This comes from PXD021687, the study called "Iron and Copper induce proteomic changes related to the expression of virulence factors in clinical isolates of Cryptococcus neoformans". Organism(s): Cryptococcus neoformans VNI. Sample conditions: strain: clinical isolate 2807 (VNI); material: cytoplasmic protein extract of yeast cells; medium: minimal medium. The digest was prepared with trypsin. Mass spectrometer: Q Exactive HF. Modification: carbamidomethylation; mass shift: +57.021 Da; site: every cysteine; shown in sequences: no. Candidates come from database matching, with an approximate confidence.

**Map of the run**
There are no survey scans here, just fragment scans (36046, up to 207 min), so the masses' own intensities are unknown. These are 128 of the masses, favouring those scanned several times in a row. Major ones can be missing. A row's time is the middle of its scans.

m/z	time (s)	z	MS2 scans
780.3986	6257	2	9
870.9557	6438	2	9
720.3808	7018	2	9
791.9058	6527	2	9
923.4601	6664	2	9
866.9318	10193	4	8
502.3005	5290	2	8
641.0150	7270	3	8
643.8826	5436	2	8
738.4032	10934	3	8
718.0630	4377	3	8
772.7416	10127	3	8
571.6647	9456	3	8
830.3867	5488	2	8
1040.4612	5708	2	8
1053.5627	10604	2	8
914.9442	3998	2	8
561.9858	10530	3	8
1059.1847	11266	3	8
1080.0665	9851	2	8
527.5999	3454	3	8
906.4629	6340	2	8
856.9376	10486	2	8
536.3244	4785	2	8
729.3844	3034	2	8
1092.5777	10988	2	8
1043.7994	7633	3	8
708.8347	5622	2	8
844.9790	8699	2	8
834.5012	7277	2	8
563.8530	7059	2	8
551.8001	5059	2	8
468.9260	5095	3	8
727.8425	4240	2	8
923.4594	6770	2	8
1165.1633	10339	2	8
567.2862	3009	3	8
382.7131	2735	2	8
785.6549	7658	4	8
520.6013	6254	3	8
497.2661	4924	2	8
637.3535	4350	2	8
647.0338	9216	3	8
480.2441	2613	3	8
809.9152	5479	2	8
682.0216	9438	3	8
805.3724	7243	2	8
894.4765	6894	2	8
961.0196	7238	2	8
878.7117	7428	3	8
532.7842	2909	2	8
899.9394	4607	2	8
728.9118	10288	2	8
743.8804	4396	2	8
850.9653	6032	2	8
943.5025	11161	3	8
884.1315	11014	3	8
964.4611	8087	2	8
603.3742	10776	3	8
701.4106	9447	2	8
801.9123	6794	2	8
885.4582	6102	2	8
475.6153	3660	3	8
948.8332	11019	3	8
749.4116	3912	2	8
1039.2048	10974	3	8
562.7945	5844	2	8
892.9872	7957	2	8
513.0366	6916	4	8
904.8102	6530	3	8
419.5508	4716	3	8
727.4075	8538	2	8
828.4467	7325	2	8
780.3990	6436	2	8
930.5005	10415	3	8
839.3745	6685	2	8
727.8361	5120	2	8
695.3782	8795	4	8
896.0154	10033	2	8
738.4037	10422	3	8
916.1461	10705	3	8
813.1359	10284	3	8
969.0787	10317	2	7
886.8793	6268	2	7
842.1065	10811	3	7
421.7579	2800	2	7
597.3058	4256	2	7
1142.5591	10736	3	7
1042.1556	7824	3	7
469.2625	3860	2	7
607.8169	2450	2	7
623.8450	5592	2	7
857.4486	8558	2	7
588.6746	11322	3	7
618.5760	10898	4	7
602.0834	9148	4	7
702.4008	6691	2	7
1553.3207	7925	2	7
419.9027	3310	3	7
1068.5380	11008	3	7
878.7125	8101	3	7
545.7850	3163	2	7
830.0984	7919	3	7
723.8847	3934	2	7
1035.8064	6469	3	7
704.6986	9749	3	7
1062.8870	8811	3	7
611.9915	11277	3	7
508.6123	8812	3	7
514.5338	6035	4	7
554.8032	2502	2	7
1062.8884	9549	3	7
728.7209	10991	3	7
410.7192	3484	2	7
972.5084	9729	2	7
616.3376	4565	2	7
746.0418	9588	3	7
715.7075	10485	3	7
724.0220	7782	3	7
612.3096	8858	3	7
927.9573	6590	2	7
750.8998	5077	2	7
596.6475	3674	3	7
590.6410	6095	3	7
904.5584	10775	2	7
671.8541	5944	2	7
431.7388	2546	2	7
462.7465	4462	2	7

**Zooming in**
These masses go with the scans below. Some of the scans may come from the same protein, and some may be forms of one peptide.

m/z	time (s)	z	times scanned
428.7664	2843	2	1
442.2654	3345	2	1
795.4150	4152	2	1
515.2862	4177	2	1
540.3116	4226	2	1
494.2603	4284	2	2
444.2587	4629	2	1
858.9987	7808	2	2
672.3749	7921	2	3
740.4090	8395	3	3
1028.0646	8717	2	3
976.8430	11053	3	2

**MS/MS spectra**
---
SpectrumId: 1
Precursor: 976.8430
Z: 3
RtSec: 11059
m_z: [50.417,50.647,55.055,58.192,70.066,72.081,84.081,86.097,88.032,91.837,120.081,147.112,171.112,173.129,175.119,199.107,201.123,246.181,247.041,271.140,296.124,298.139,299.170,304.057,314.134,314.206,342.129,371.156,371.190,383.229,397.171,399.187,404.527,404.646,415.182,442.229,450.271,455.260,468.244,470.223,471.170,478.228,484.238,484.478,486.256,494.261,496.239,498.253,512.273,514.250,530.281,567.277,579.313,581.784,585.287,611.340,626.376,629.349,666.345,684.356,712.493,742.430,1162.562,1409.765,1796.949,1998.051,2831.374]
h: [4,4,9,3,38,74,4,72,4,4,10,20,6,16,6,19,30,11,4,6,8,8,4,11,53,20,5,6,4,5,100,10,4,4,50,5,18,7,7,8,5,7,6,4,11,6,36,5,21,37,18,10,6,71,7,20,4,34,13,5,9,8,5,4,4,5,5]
First choice: SLLSEVLQNVGLPTDTVPDEELEGFVK
Match confidence: 90%
Competing matches: none found
Assignments: 70.066 (imm(P)) | 72.081 (imm(V)) | 84.081 (imm(K-NH3)) | 86.097 (imm(L/I)) | 120.081 (imm(F)) | 147.112 (y1) | 171.112 (internal GL) | 173.129 (a2) | 199.107 (internal PT) | 201.123 (b2) | 246.181 (y2) | 271.140 (internal NVG) | 296.124 (internal PTD-H2O) | 314.134 (internal PTD) | 314.206 (b3) | 342.129 (internal PDE) | 383.229 (b4-H2O) | 415.182 (internal PTDT) | 450.271 (y4) | 455.260 (internal VLQN) | 471.170 (internal PDEE) | 512.273 (b5-H2O) | 514.250 (internal PTDTV) | 530.281 (b5) | 579.313 (y5) | 581.784 (y10^2) | 611.340 (b6-H2O) | 629.349 (b6) | 742.430 (b7) | 1162.562 (y10)

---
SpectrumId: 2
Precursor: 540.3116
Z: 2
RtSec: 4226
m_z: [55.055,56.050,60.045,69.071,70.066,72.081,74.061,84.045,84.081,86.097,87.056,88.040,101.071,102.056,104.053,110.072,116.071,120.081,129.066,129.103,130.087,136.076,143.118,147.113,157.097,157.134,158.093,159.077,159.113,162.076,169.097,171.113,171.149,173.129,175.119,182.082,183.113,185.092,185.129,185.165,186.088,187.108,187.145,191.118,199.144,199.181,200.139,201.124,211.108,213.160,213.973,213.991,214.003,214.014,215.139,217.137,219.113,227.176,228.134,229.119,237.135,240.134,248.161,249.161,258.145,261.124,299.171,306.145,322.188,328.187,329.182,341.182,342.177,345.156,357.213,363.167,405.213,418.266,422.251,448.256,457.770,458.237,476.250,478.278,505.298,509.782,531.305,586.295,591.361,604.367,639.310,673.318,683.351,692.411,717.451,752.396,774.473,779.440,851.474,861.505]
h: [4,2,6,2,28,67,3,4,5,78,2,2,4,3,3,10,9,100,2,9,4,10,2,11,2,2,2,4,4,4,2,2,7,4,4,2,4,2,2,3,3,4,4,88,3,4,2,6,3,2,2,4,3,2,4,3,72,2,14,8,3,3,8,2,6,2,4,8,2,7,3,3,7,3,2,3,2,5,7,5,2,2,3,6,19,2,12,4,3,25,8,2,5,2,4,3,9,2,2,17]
First choice: FASGLVSGLTK
Match confidence: 90%
Competing matches: none found
Assignments: 60.045 (imm(S)) | 72.081 (imm(V)) | 74.061 (imm(T)) | 84.081 (imm(K-NH3)) | 86.097 (imm(L/I)) | 120.081 (imm(F)) | 129.103 (y1-H2O) | 130.087 (y1-NH3) | 143.118 (internal GL-CO) | 147.113 (y1) | 159.077 (internal AS) | 159.113 (internal VS-CO) | 169.097 (internal VS-H2O) | 171.113 (internal GL) | 185.165 (internal LV-CO) | 187.108 (internal VS) | 187.145 (internal LT-CO) | 191.118 (a2) | 213.160 (internal LV) | 215.139 (internal LT) | 219.113 (b2) | 240.134 (internal SGL-H2O) | 248.161 (y2) | 258.145 (internal SGL) | 306.145 (b3) | 329.182 (internal ASGL) | 345.156 (b4-H2O) | 357.213 (internal SGLV) | 363.167 (b4) | 418.266 (y4) | 422.251 (y9-H2O^2) | 448.256 (a5) | 457.770 (y10-H2O^2) | 458.237 (b5-H2O) | 476.250 (b5) | 505.298 (y5) | 531.305 (prec-H2O^2) | 604.367 (y6) | 717.451 (y7) | 774.473 (y8) | 861.505 (y9)
Probably mixed in: LNASTIGVFR (2+, m/z 539.31): 175.119 (y1) | 228.134 (b2) | 299.171 (b3) | 322.188 (y2) | 478.278 (y4) | 591.361 (y5) | 692.411 (y6) | 779.440 (y7)

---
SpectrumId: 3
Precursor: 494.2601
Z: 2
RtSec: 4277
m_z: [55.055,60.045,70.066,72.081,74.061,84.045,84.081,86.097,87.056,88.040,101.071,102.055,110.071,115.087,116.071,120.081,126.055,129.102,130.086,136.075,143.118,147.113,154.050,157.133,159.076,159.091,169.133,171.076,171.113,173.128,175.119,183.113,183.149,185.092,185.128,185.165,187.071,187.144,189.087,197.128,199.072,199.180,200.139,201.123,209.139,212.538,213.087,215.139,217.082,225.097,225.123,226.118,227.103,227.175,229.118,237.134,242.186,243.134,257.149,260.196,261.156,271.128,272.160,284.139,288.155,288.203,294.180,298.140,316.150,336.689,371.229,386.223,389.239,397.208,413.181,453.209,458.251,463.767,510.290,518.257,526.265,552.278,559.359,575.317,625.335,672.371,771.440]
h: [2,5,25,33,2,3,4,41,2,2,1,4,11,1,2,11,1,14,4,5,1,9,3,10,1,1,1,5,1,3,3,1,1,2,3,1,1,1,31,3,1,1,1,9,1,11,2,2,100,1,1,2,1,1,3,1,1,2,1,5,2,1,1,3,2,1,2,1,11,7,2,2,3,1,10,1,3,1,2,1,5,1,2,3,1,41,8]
First choice: SEVPWEIK
Match confidence: 99%
Competing matches: none found
Assignments: 60.045 (a1) | 70.066 (imm(P)) | 72.081 (imm(V)) | 84.045 (imm(E-H2O)) | 84.081 (imm(K-NH3)) | 86.097 (imm(L/I)) | 102.055 (imm(E)) | 129.102 (y1-H2O) | 130.086 (y1-NH3) | 147.113 (y1) | 159.091 (imm(W)) | 169.133 (internal VP-CO) | 189.087 (a2) | 197.128 (internal VP) | 199.072 (b2-H2O) | 201.123 (internal EV-CO) | 215.139 (internal EI-CO) | 217.082 (b2) | 225.123 (internal EI-H2O) | 229.118 (internal EV) | 242.186 (y2-H2O) | 243.134 (internal EI) | 260.196 (y2) | 284.139 (internal PW) | 288.155 (a3) | 298.140 (b3-H2O) | 316.150 (b3) | 336.689 (y5^2) | 371.229 (y3-H2O) | 386.223 (y6^2) | 389.239 (y3) | 413.181 (internal PWE) | 526.265 (internal PWEI) | 575.317 (y4) | 672.371 (y5) | 771.440 (y6)

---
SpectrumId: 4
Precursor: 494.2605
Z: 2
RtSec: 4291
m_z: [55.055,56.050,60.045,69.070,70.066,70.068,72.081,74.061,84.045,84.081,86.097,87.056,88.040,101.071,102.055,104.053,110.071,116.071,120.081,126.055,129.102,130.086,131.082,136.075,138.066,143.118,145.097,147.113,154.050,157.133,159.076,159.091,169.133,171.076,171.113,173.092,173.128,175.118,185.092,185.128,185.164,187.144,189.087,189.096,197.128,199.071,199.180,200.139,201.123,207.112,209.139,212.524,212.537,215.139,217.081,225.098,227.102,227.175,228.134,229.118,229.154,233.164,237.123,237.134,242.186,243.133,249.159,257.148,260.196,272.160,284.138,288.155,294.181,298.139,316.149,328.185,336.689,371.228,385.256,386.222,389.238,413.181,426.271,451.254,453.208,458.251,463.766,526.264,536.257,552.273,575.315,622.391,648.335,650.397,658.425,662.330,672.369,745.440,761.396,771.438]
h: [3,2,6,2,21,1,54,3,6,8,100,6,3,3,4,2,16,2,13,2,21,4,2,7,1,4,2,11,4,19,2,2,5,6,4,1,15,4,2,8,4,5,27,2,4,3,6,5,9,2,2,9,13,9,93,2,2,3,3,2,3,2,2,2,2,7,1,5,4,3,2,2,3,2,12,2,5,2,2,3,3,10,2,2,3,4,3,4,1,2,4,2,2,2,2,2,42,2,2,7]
Same precursor as scan 3 and at about the same time. Shared peaks include scan 3's y1, y2, y3, y4, y5, y5^2, y6 and y6^2.
First choice: SEVPWEIK
Match confidence: 99%
Competing matches: none found
Assignments: 60.045 (a1) | 70.066 (imm(P)) | 72.081 (imm(V)) | 84.045 (imm(E-H2O)) | 84.081 (imm(K-NH3)) | 86.097 (imm(L/I)) | 102.055 (imm(E)) | 129.102 (y1-H2O) | 130.086 (y1-NH3) | 147.113 (y1) | 159.091 (imm(W)) | 169.133 (internal VP-CO) | 189.087 (a2) | 197.128 (internal VP) | 199.071 (b2-H2O) | 201.123 (internal EV-CO) | 215.139 (internal EI-CO) | 217.081 (b2) | 229.118 (internal EV) | 242.186 (y2-H2O) | 243.133 (internal EI) | 260.196 (y2) | 284.138 (internal PW) | 288.155 (a3) | 298.139 (b3-H2O) | 316.149 (b3) | 336.689 (y5^2) | 371.228 (y3-H2O) | 386.222 (y6^2) | 389.238 (y3) | 413.181 (internal PWE) | 526.264 (internal PWEI) | 575.315 (y4) | 672.369 (y5) | 771.438 (y6)

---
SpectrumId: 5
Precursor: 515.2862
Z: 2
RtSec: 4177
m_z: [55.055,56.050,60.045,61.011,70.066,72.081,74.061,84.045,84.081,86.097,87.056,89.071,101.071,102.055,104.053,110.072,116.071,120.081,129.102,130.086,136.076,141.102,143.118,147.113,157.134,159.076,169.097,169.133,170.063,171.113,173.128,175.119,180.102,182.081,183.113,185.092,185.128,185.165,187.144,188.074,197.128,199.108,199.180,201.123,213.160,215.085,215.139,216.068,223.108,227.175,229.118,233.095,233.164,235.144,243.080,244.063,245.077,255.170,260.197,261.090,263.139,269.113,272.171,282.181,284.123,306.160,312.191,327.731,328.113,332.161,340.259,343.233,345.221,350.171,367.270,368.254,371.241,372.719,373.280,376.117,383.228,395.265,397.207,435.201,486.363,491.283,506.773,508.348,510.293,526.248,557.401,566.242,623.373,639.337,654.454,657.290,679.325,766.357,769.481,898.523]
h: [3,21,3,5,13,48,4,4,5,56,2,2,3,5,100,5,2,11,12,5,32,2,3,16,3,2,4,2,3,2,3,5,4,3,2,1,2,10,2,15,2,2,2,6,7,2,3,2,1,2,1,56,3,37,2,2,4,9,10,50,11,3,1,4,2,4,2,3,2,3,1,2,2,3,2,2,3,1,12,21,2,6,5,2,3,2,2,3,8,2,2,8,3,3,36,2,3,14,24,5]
First choice: MEDPAIIIK
Match confidence: 99%
Competing matches: none found
Assignments: 70.066 (imm(P)) | 84.045 (imm(E-H2O)) | 84.081 (imm(K-NH3)) | 86.097 (imm(L/I)) | 102.055 (imm(E)) | 104.053 (imm(M)) | 129.102 (y1-H2O) | 130.086 (y1-NH3) | 141.102 (internal PA-CO) | 147.113 (y1) | 157.134 (internal AI-CO) | 169.097 (internal PA) | 185.128 (internal AI) | 199.180 (internal II-CO) | 227.175 (internal II) | 233.095 (a2) | 243.080 (b2-H2O) | 245.077 (internal ED) | 260.197 (y2) | 261.090 (b2) | 282.181 (internal PAI) | 284.123 (internal DPA) | 327.731 (y6^2) | 340.259 (internal III) | 373.280 (y3) | 376.117 (b3) | 395.265 (internal PAII) | 397.207 (internal DPAI) | 486.363 (y4) | 506.773 (prec-NH3^2) | 508.348 (internal PAIII) | 557.401 (y5) | 654.454 (y6) | 657.290 (b6) | 769.481 (y7) | 898.523 (y8)

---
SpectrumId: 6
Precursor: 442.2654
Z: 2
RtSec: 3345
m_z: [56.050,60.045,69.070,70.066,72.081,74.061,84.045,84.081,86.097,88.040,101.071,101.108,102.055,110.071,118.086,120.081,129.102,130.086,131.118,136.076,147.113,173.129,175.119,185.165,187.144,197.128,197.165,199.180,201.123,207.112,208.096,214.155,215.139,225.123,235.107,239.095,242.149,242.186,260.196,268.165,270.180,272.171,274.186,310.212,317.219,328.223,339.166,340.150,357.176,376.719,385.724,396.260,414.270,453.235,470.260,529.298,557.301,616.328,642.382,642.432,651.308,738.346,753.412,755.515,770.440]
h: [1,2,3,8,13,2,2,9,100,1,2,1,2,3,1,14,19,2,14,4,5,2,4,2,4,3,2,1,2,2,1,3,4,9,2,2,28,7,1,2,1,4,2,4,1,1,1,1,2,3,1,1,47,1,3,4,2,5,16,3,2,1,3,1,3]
First choice: IQIDPGLK
Match confidence: 99%
Competing matches: none found
Assignments: 70.066 (imm(P)) | 84.045 (imm(Q-NH3)) | 84.081 (imm(K-NH3)) | 86.097 (imm(L/I)) | 88.040 (imm(D)) | 101.071 (imm(Q)) | 101.108 (imm(K)) | 129.102 (y1-H2O) | 130.086 (y1-NH3) | 147.113 (y1) | 214.155 (a2) | 225.123 (b2-NH3) | 242.149 (b2) | 242.186 (y2-H2O) | 260.196 (y2) | 268.165 (internal PGL) | 317.219 (y3) | 357.176 (internal QID) | 376.719 (y7-H2O^2) | 385.724 (y7^2) | 396.260 (y4-H2O) | 414.270 (y4) | 453.235 (b4-NH3) | 470.260 (b4) | 529.298 (y5) | 642.382 (y6) | 753.412 (y7-NH3) | 770.440 (y7)

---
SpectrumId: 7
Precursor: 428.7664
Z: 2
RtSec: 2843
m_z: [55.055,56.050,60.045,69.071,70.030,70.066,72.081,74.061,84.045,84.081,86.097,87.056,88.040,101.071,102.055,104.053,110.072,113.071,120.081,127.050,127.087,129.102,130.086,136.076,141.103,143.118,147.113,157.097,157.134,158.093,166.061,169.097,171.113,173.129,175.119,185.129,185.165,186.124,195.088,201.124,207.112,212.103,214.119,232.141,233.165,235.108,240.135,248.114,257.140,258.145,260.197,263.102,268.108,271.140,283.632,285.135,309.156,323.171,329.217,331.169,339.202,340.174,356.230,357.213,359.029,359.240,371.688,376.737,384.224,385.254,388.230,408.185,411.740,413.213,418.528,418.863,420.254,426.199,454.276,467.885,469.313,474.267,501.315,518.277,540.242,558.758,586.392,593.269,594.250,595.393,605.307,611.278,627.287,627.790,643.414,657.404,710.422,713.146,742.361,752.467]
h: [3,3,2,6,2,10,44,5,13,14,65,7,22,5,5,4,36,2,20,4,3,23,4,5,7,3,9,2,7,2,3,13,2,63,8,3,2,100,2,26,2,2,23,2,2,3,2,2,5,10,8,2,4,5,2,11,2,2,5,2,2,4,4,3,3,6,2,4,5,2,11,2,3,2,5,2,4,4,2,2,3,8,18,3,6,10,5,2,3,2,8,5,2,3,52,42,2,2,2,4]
First choice: unknown
A peptide near this m/z would explain some peaks: TVGVIGVGR (2+, m/z 429.26): 175.119 (y1) | 201.124 (b2) | 232.141 (y2) | 258.145 (b3) | 357.213 (b4) | 388.230 (y4) | 501.315 (y5) | 657.404 (y7)

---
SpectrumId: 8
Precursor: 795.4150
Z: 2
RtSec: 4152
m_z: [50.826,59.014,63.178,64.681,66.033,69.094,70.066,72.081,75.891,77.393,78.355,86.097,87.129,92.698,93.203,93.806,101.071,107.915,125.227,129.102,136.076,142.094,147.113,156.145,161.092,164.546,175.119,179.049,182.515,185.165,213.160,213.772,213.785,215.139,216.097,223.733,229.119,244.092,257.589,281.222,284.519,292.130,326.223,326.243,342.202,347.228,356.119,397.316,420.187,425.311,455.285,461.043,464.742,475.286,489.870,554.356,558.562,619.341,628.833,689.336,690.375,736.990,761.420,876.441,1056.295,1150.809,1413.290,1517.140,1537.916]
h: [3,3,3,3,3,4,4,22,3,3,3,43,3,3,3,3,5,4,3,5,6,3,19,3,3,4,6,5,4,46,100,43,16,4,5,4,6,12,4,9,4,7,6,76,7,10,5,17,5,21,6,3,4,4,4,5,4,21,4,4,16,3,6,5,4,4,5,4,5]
First choice: VLLVECDAAGSQSLK
Match confidence: 99%
Competing matches: none found
Assignments: 72.081 (imm(V)) | 86.097 (imm(L/I)) | 101.071 (imm(Q)) | 129.102 (y1-H2O) | 147.113 (y1) | 185.165 (a2) | 213.160 (b2) | 216.097 (internal SQ) | 229.119 (internal VE) | 326.243 (b3) | 342.202 (internal LVE) | 347.228 (y3) | 397.316 (a4) | 425.311 (b4) | 455.285 (internal LLVE) | 475.286 (y4) | 554.356 (b5) | 619.341 (y6) | 689.336 (y13^2) | 690.375 (y7) | 761.420 (y8) | 876.441 (y9)

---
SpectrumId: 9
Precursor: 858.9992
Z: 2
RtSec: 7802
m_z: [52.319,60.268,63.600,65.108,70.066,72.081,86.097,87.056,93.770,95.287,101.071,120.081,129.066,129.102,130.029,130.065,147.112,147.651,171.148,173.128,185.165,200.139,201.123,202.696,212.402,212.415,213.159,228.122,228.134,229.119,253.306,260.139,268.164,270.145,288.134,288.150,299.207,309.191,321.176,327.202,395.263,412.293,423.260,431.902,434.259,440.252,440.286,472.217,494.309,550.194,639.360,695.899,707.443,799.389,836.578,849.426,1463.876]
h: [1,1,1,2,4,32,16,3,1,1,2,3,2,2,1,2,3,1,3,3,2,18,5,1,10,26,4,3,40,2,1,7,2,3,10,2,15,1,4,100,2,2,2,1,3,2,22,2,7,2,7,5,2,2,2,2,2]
First choice: NLVLPGISQFTILSSK
Match confidence: 90%
Competing matches: none found
Assignments: 70.066 (imm(P)) | 72.081 (imm(V)) | 86.097 (imm(L/I)) | 87.056 (a1) | 101.071 (imm(Q)) | 120.081 (imm(F)) | 129.102 (y1-H2O) | 147.112 (y1) | 173.128 (internal IS-CO) | 185.165 (internal LV-CO) | 200.139 (a2) | 201.123 (internal IS) | 213.159 (internal LV) | 228.134 (b2) | 268.164 (internal LPG) | 299.207 (a3) | 309.191 (b3-H2O) | 321.176 (y3) | 327.202 (b3) | 412.293 (a4) | 423.260 (b4-NH3) | 434.259 (y4) | 440.286 (b4) | 639.360 (y12^2) | 695.899 (y13^2) | 707.443 (b7)

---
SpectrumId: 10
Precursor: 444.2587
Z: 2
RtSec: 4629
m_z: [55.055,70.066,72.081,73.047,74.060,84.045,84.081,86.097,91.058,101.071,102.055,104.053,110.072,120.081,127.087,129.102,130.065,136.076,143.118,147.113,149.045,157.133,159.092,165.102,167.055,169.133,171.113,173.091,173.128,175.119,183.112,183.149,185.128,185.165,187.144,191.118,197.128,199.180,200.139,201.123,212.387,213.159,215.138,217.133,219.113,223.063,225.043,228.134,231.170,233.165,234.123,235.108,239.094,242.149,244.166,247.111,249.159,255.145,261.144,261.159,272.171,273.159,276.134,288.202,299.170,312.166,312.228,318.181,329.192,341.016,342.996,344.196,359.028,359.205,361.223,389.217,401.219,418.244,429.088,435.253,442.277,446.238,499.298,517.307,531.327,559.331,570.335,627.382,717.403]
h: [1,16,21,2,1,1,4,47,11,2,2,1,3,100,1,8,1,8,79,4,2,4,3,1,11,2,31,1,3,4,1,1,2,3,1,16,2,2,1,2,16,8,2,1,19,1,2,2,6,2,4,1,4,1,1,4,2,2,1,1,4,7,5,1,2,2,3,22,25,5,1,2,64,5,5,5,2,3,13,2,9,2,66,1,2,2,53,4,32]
First choice: GLFAGLGPR
Match confidence: 99%
Competing matches: none found
Assignments: 70.066 (imm(P)) | 86.097 (imm(L/I)) | 120.081 (imm(F)) | 143.118 (a2) | 171.113 (b2) | 175.119 (y1) | 191.118 (internal FA-CO) | 219.113 (internal FA) | 228.134 (internal GLG) | 233.165 (internal LF-CO) | 242.149 (internal AGL) | 255.145 (y2-NH3) | 261.159 (internal LF) | 272.171 (y2) | 276.134 (internal FAG) | 299.170 (internal AGLG) | 312.166 (y3-NH3) | 318.181 (b3) | 329.192 (y3) | 359.205 (y7^2) | 361.223 (a4) | 389.217 (b4) | 418.244 (a5) | 435.253 (prec-H2O^2) | 442.277 (y4) | 446.238 (b5) | 499.298 (y5) | 570.335 (y6) | 717.403 (y7)

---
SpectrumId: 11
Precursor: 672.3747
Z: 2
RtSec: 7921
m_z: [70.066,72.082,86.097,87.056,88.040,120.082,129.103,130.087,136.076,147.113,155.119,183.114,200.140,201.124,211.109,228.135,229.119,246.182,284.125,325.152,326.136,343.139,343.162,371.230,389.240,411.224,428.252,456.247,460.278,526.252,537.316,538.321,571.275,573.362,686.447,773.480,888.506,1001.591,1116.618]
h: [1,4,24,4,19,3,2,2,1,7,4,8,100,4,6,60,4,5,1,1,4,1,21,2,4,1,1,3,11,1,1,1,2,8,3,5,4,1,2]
First choice: GTPLSDSKNIRR
Match confidence: 40%
Competing matches: GTPSLDSKNIRR, 10%
Assignments (best match): 70.066 (imm(P)) | 86.097 (imm(L/I)) | 87.056 (imm(N)) | 88.040 (imm(D)) | 228.135 (a3) | 428.252 (a5) | 456.247 (b5) | 571.275 (b6) | 686.447 (y5) | 773.480 (y6) | 888.506 (y7)

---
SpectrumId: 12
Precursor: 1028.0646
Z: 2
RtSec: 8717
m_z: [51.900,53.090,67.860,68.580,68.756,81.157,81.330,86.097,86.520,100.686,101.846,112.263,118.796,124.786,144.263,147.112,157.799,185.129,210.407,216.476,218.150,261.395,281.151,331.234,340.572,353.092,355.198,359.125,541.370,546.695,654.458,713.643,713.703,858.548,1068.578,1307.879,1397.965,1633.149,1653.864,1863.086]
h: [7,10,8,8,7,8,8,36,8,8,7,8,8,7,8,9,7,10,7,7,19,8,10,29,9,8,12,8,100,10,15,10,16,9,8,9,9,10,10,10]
First choice: IASTEGFGSLYAGFIPILAK
Match confidence: 90%
Competing matches: none found
Assignments: 86.097 (imm(L/I)) | 147.112 (y1) | 185.129 (b2) | 218.150 (y2) | 331.234 (y3) | 355.198 (b4-H2O) | 541.370 (y5) | 654.458 (y6) | 858.548 (y8)

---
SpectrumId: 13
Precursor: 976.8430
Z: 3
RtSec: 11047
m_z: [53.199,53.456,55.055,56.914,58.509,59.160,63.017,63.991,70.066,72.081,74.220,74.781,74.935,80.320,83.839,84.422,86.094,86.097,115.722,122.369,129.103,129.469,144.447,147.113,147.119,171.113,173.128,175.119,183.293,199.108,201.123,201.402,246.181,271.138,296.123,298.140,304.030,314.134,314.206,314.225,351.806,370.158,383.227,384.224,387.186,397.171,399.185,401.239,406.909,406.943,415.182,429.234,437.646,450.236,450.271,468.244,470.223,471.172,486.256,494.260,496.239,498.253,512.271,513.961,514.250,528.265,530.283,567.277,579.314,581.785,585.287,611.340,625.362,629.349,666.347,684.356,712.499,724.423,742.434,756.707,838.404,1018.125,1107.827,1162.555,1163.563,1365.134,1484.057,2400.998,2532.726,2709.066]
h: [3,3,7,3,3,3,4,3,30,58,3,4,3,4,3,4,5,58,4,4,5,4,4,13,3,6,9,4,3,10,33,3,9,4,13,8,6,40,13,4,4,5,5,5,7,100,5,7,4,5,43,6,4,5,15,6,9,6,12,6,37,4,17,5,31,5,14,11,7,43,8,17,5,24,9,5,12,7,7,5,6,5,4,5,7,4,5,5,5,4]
Same precursor as scan 1 and at about the same time. Shared peaks include scan 1's b6, b7, y1, y2, y4, y5, y10 and y10^2.
First choice: SLLSEVLQNVGLPTDTVPDEELEGFVK
Match confidence: 90%
Competing matches: none found
Assignments: 70.066 (imm(P)) | 72.081 (imm(V)) | 86.097 (imm(L/I)) | 129.103 (y1-H2O) | 147.113 (y1) | 171.113 (internal GL) | 173.128 (a2) | 199.108 (internal PT) | 201.123 (b2) | 246.181 (y2) | 271.138 (internal NVG) | 296.123 (internal PTD-H2O) | 314.134 (internal PTD) | 314.206 (b3) | 383.227 (b4-H2O) | 384.224 (internal NVGL) | 401.239 (b4) | 415.182 (internal PTDT) | 429.234 (internal LSEV) | 450.271 (y4) | 471.172 (internal PDEE) | 512.271 (b5-H2O) | 514.250 (internal PTDTV) | 530.283 (b5) | 579.314 (y5) | 581.785 (y10^2) | 611.340 (b6-H2O) | 629.349 (b6) | 724.423 (b7-H2O) | 742.434 (b7) | 838.404 (y15^2) | 1162.555 (y10) | 1163.563 (y10 iso1)

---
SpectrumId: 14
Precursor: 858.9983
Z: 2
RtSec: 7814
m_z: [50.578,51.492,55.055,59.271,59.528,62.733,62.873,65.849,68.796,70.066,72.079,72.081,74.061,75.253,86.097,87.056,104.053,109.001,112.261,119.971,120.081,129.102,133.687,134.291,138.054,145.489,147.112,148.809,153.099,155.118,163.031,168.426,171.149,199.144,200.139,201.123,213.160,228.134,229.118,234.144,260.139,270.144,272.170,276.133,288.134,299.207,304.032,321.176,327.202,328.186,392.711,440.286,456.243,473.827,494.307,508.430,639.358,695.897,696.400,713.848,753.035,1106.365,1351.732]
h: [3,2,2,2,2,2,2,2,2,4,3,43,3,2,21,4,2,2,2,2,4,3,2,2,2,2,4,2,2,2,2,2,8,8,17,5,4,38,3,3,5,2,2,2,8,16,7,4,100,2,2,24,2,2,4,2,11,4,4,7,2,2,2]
Same precursor as scan 9 and at about the same time. The peaks in common include scan 9's b2, b3, b4, y1, y3, y12^2 and y13^2.
First choice: NLVLPGISQFTILSSK
Match confidence: 90%
Competing matches: none found
Assignments: 70.066 (imm(P)) | 72.081 (imm(V)) | 74.061 (imm(T)) | 86.097 (imm(L/I)) | 87.056 (a1) | 120.081 (imm(F)) | 129.102 (y1-H2O) | 147.112 (y1) | 200.139 (a2) | 201.123 (internal IS) | 213.160 (internal LV) | 228.134 (b2) | 234.144 (y2) | 276.133 (internal QF) | 299.207 (a3) | 321.176 (y3) | 327.202 (b3) | 440.286 (b4) | 639.358 (y12^2) | 695.897 (y13^2) | 696.400 (y13^2 iso1)

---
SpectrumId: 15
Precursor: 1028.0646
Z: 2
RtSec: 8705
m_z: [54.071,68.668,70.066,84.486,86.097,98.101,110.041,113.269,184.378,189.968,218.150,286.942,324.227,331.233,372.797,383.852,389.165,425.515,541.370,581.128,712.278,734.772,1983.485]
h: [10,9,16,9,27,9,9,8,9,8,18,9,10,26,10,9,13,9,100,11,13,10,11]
Same precursor as scan 12 and at about the same time. Shared peaks include that scan's y2, y3 and y5.
First choice: IASTEGFGSLYAGFIPILAK
Match confidence: 60%
Competing matches: none found
Assignments: 70.066 (imm(P)) | 86.097 (imm(L/I)) | 218.150 (y2) | 324.227 (internal IPI) | 331.233 (y3) | 389.165 (internal ASTE) | 541.370 (y5)

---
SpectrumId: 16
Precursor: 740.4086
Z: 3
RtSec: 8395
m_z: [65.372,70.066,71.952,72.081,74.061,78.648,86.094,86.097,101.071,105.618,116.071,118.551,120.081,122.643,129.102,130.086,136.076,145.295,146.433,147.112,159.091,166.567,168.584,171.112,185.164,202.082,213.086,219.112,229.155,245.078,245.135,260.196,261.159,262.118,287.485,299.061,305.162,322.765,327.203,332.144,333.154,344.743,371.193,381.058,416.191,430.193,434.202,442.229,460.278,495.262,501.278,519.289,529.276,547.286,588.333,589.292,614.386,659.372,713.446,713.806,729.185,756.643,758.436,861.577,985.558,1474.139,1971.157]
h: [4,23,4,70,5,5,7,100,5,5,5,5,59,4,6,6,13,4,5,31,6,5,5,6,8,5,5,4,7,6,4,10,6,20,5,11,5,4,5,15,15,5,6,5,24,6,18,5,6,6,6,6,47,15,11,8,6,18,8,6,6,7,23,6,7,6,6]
First choice: GGFATIPTTAAFVGGIVAQEAIK
Match confidence: 99%
Competing matches: none found
Assignments: 70.066 (imm(P)) | 72.081 (imm(V)) | 74.061 (y1^2) | 86.097 (imm(L/I)) | 101.071 (imm(Q)) | 120.081 (imm(F)) | 129.102 (y1-H2O) | 130.086 (y1-NH3) | 147.112 (y1) | 171.112 (internal GI) | 219.112 (internal FA) | 260.196 (y2) | 262.118 (b3) | 305.162 (a4) | 327.203 (internal VGGI) | 333.154 (b4) | 371.193 (internal PTTA) | 416.191 (b5-H2O) | 434.202 (b5) | 442.229 (internal QEAI) | 460.278 (y4) | 519.289 (a6) | 529.276 (b6-H2O) | 547.286 (b6) | 588.333 (y5) | 589.292 (internal PTTAAF) | 659.372 (y6) | 758.436 (y7) | 985.558 (y10)

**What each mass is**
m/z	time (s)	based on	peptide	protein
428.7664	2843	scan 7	unknown	-
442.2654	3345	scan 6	IQIDPGLK	Solute carrier family 25 (Mitochondrial phosphate transporter), member 3 (J9VNQ3)
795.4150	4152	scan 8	VLLVECDAAGSQSLK	NEDD8-activating enzyme E1 regulatory subunit (J9VVH1)
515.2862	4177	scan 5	MEDPAIIIK	NEDD8-activating enzyme E1 regulatory subunit (J9VVH1)
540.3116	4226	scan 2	FASGLVSGLTK	Solute carrier family 25 (Mitochondrial phosphate transporter), member 3 (J9VNQ3)
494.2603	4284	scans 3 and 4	SEVPWEIK	NEDD8-activating enzyme E1 regulatory subunit (J9VVH1)
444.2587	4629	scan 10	GLFAGLGPR	Solute carrier family 25 (Mitochondrial phosphate transporter), member 3 (J9VNQ3)
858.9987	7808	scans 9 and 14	NLVLPGISQFTILSSK	NEDD8-activating enzyme E1 regulatory subunit (J9VVH1)
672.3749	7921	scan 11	GTPLSDSKNIRR (only a guess)	NEDD8-activating enzyme E1 regulatory subunit (J9VVH1), if the peptide is right
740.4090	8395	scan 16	GGFATIPTTAAFVGGIVAQEAIK	NEDD8-activating enzyme E1 regulatory subunit (J9VVH1)
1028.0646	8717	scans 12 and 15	IASTEGFGSLYAGFIPILAK	Solute carrier family 25 (Mitochondrial phosphate transporter), member 3 (J9VNQ3)
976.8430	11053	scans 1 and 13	SLLSEVLQNVGLPTDTVPDEELEGFVK	NEDD8-activating enzyme E1 regulatory subunit (J9VVH1)

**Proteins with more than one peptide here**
- Scans 1, 3, 4, 5, 8, 9, 13, 14 and 16: 6 peptides of NEDD8-activating enzyme E1 regulatory subunit (CNAG_06219, J9VVH1). These scans cover residues 66-96, 139-147, 312-319, 391-417 and 521-543 of its 570 residues. Scan 11 may belong here too.
- Scans 2, 6, 10 and 12: 4 peptides of Solute carrier family 25 (Mitochondrial phosphate transporter), member 3 (CNAG_03824, J9VNQ3). These scans cover residues 55-62, 160-190 and 280-288 of its 325 residues. Scan 15 may belong here too.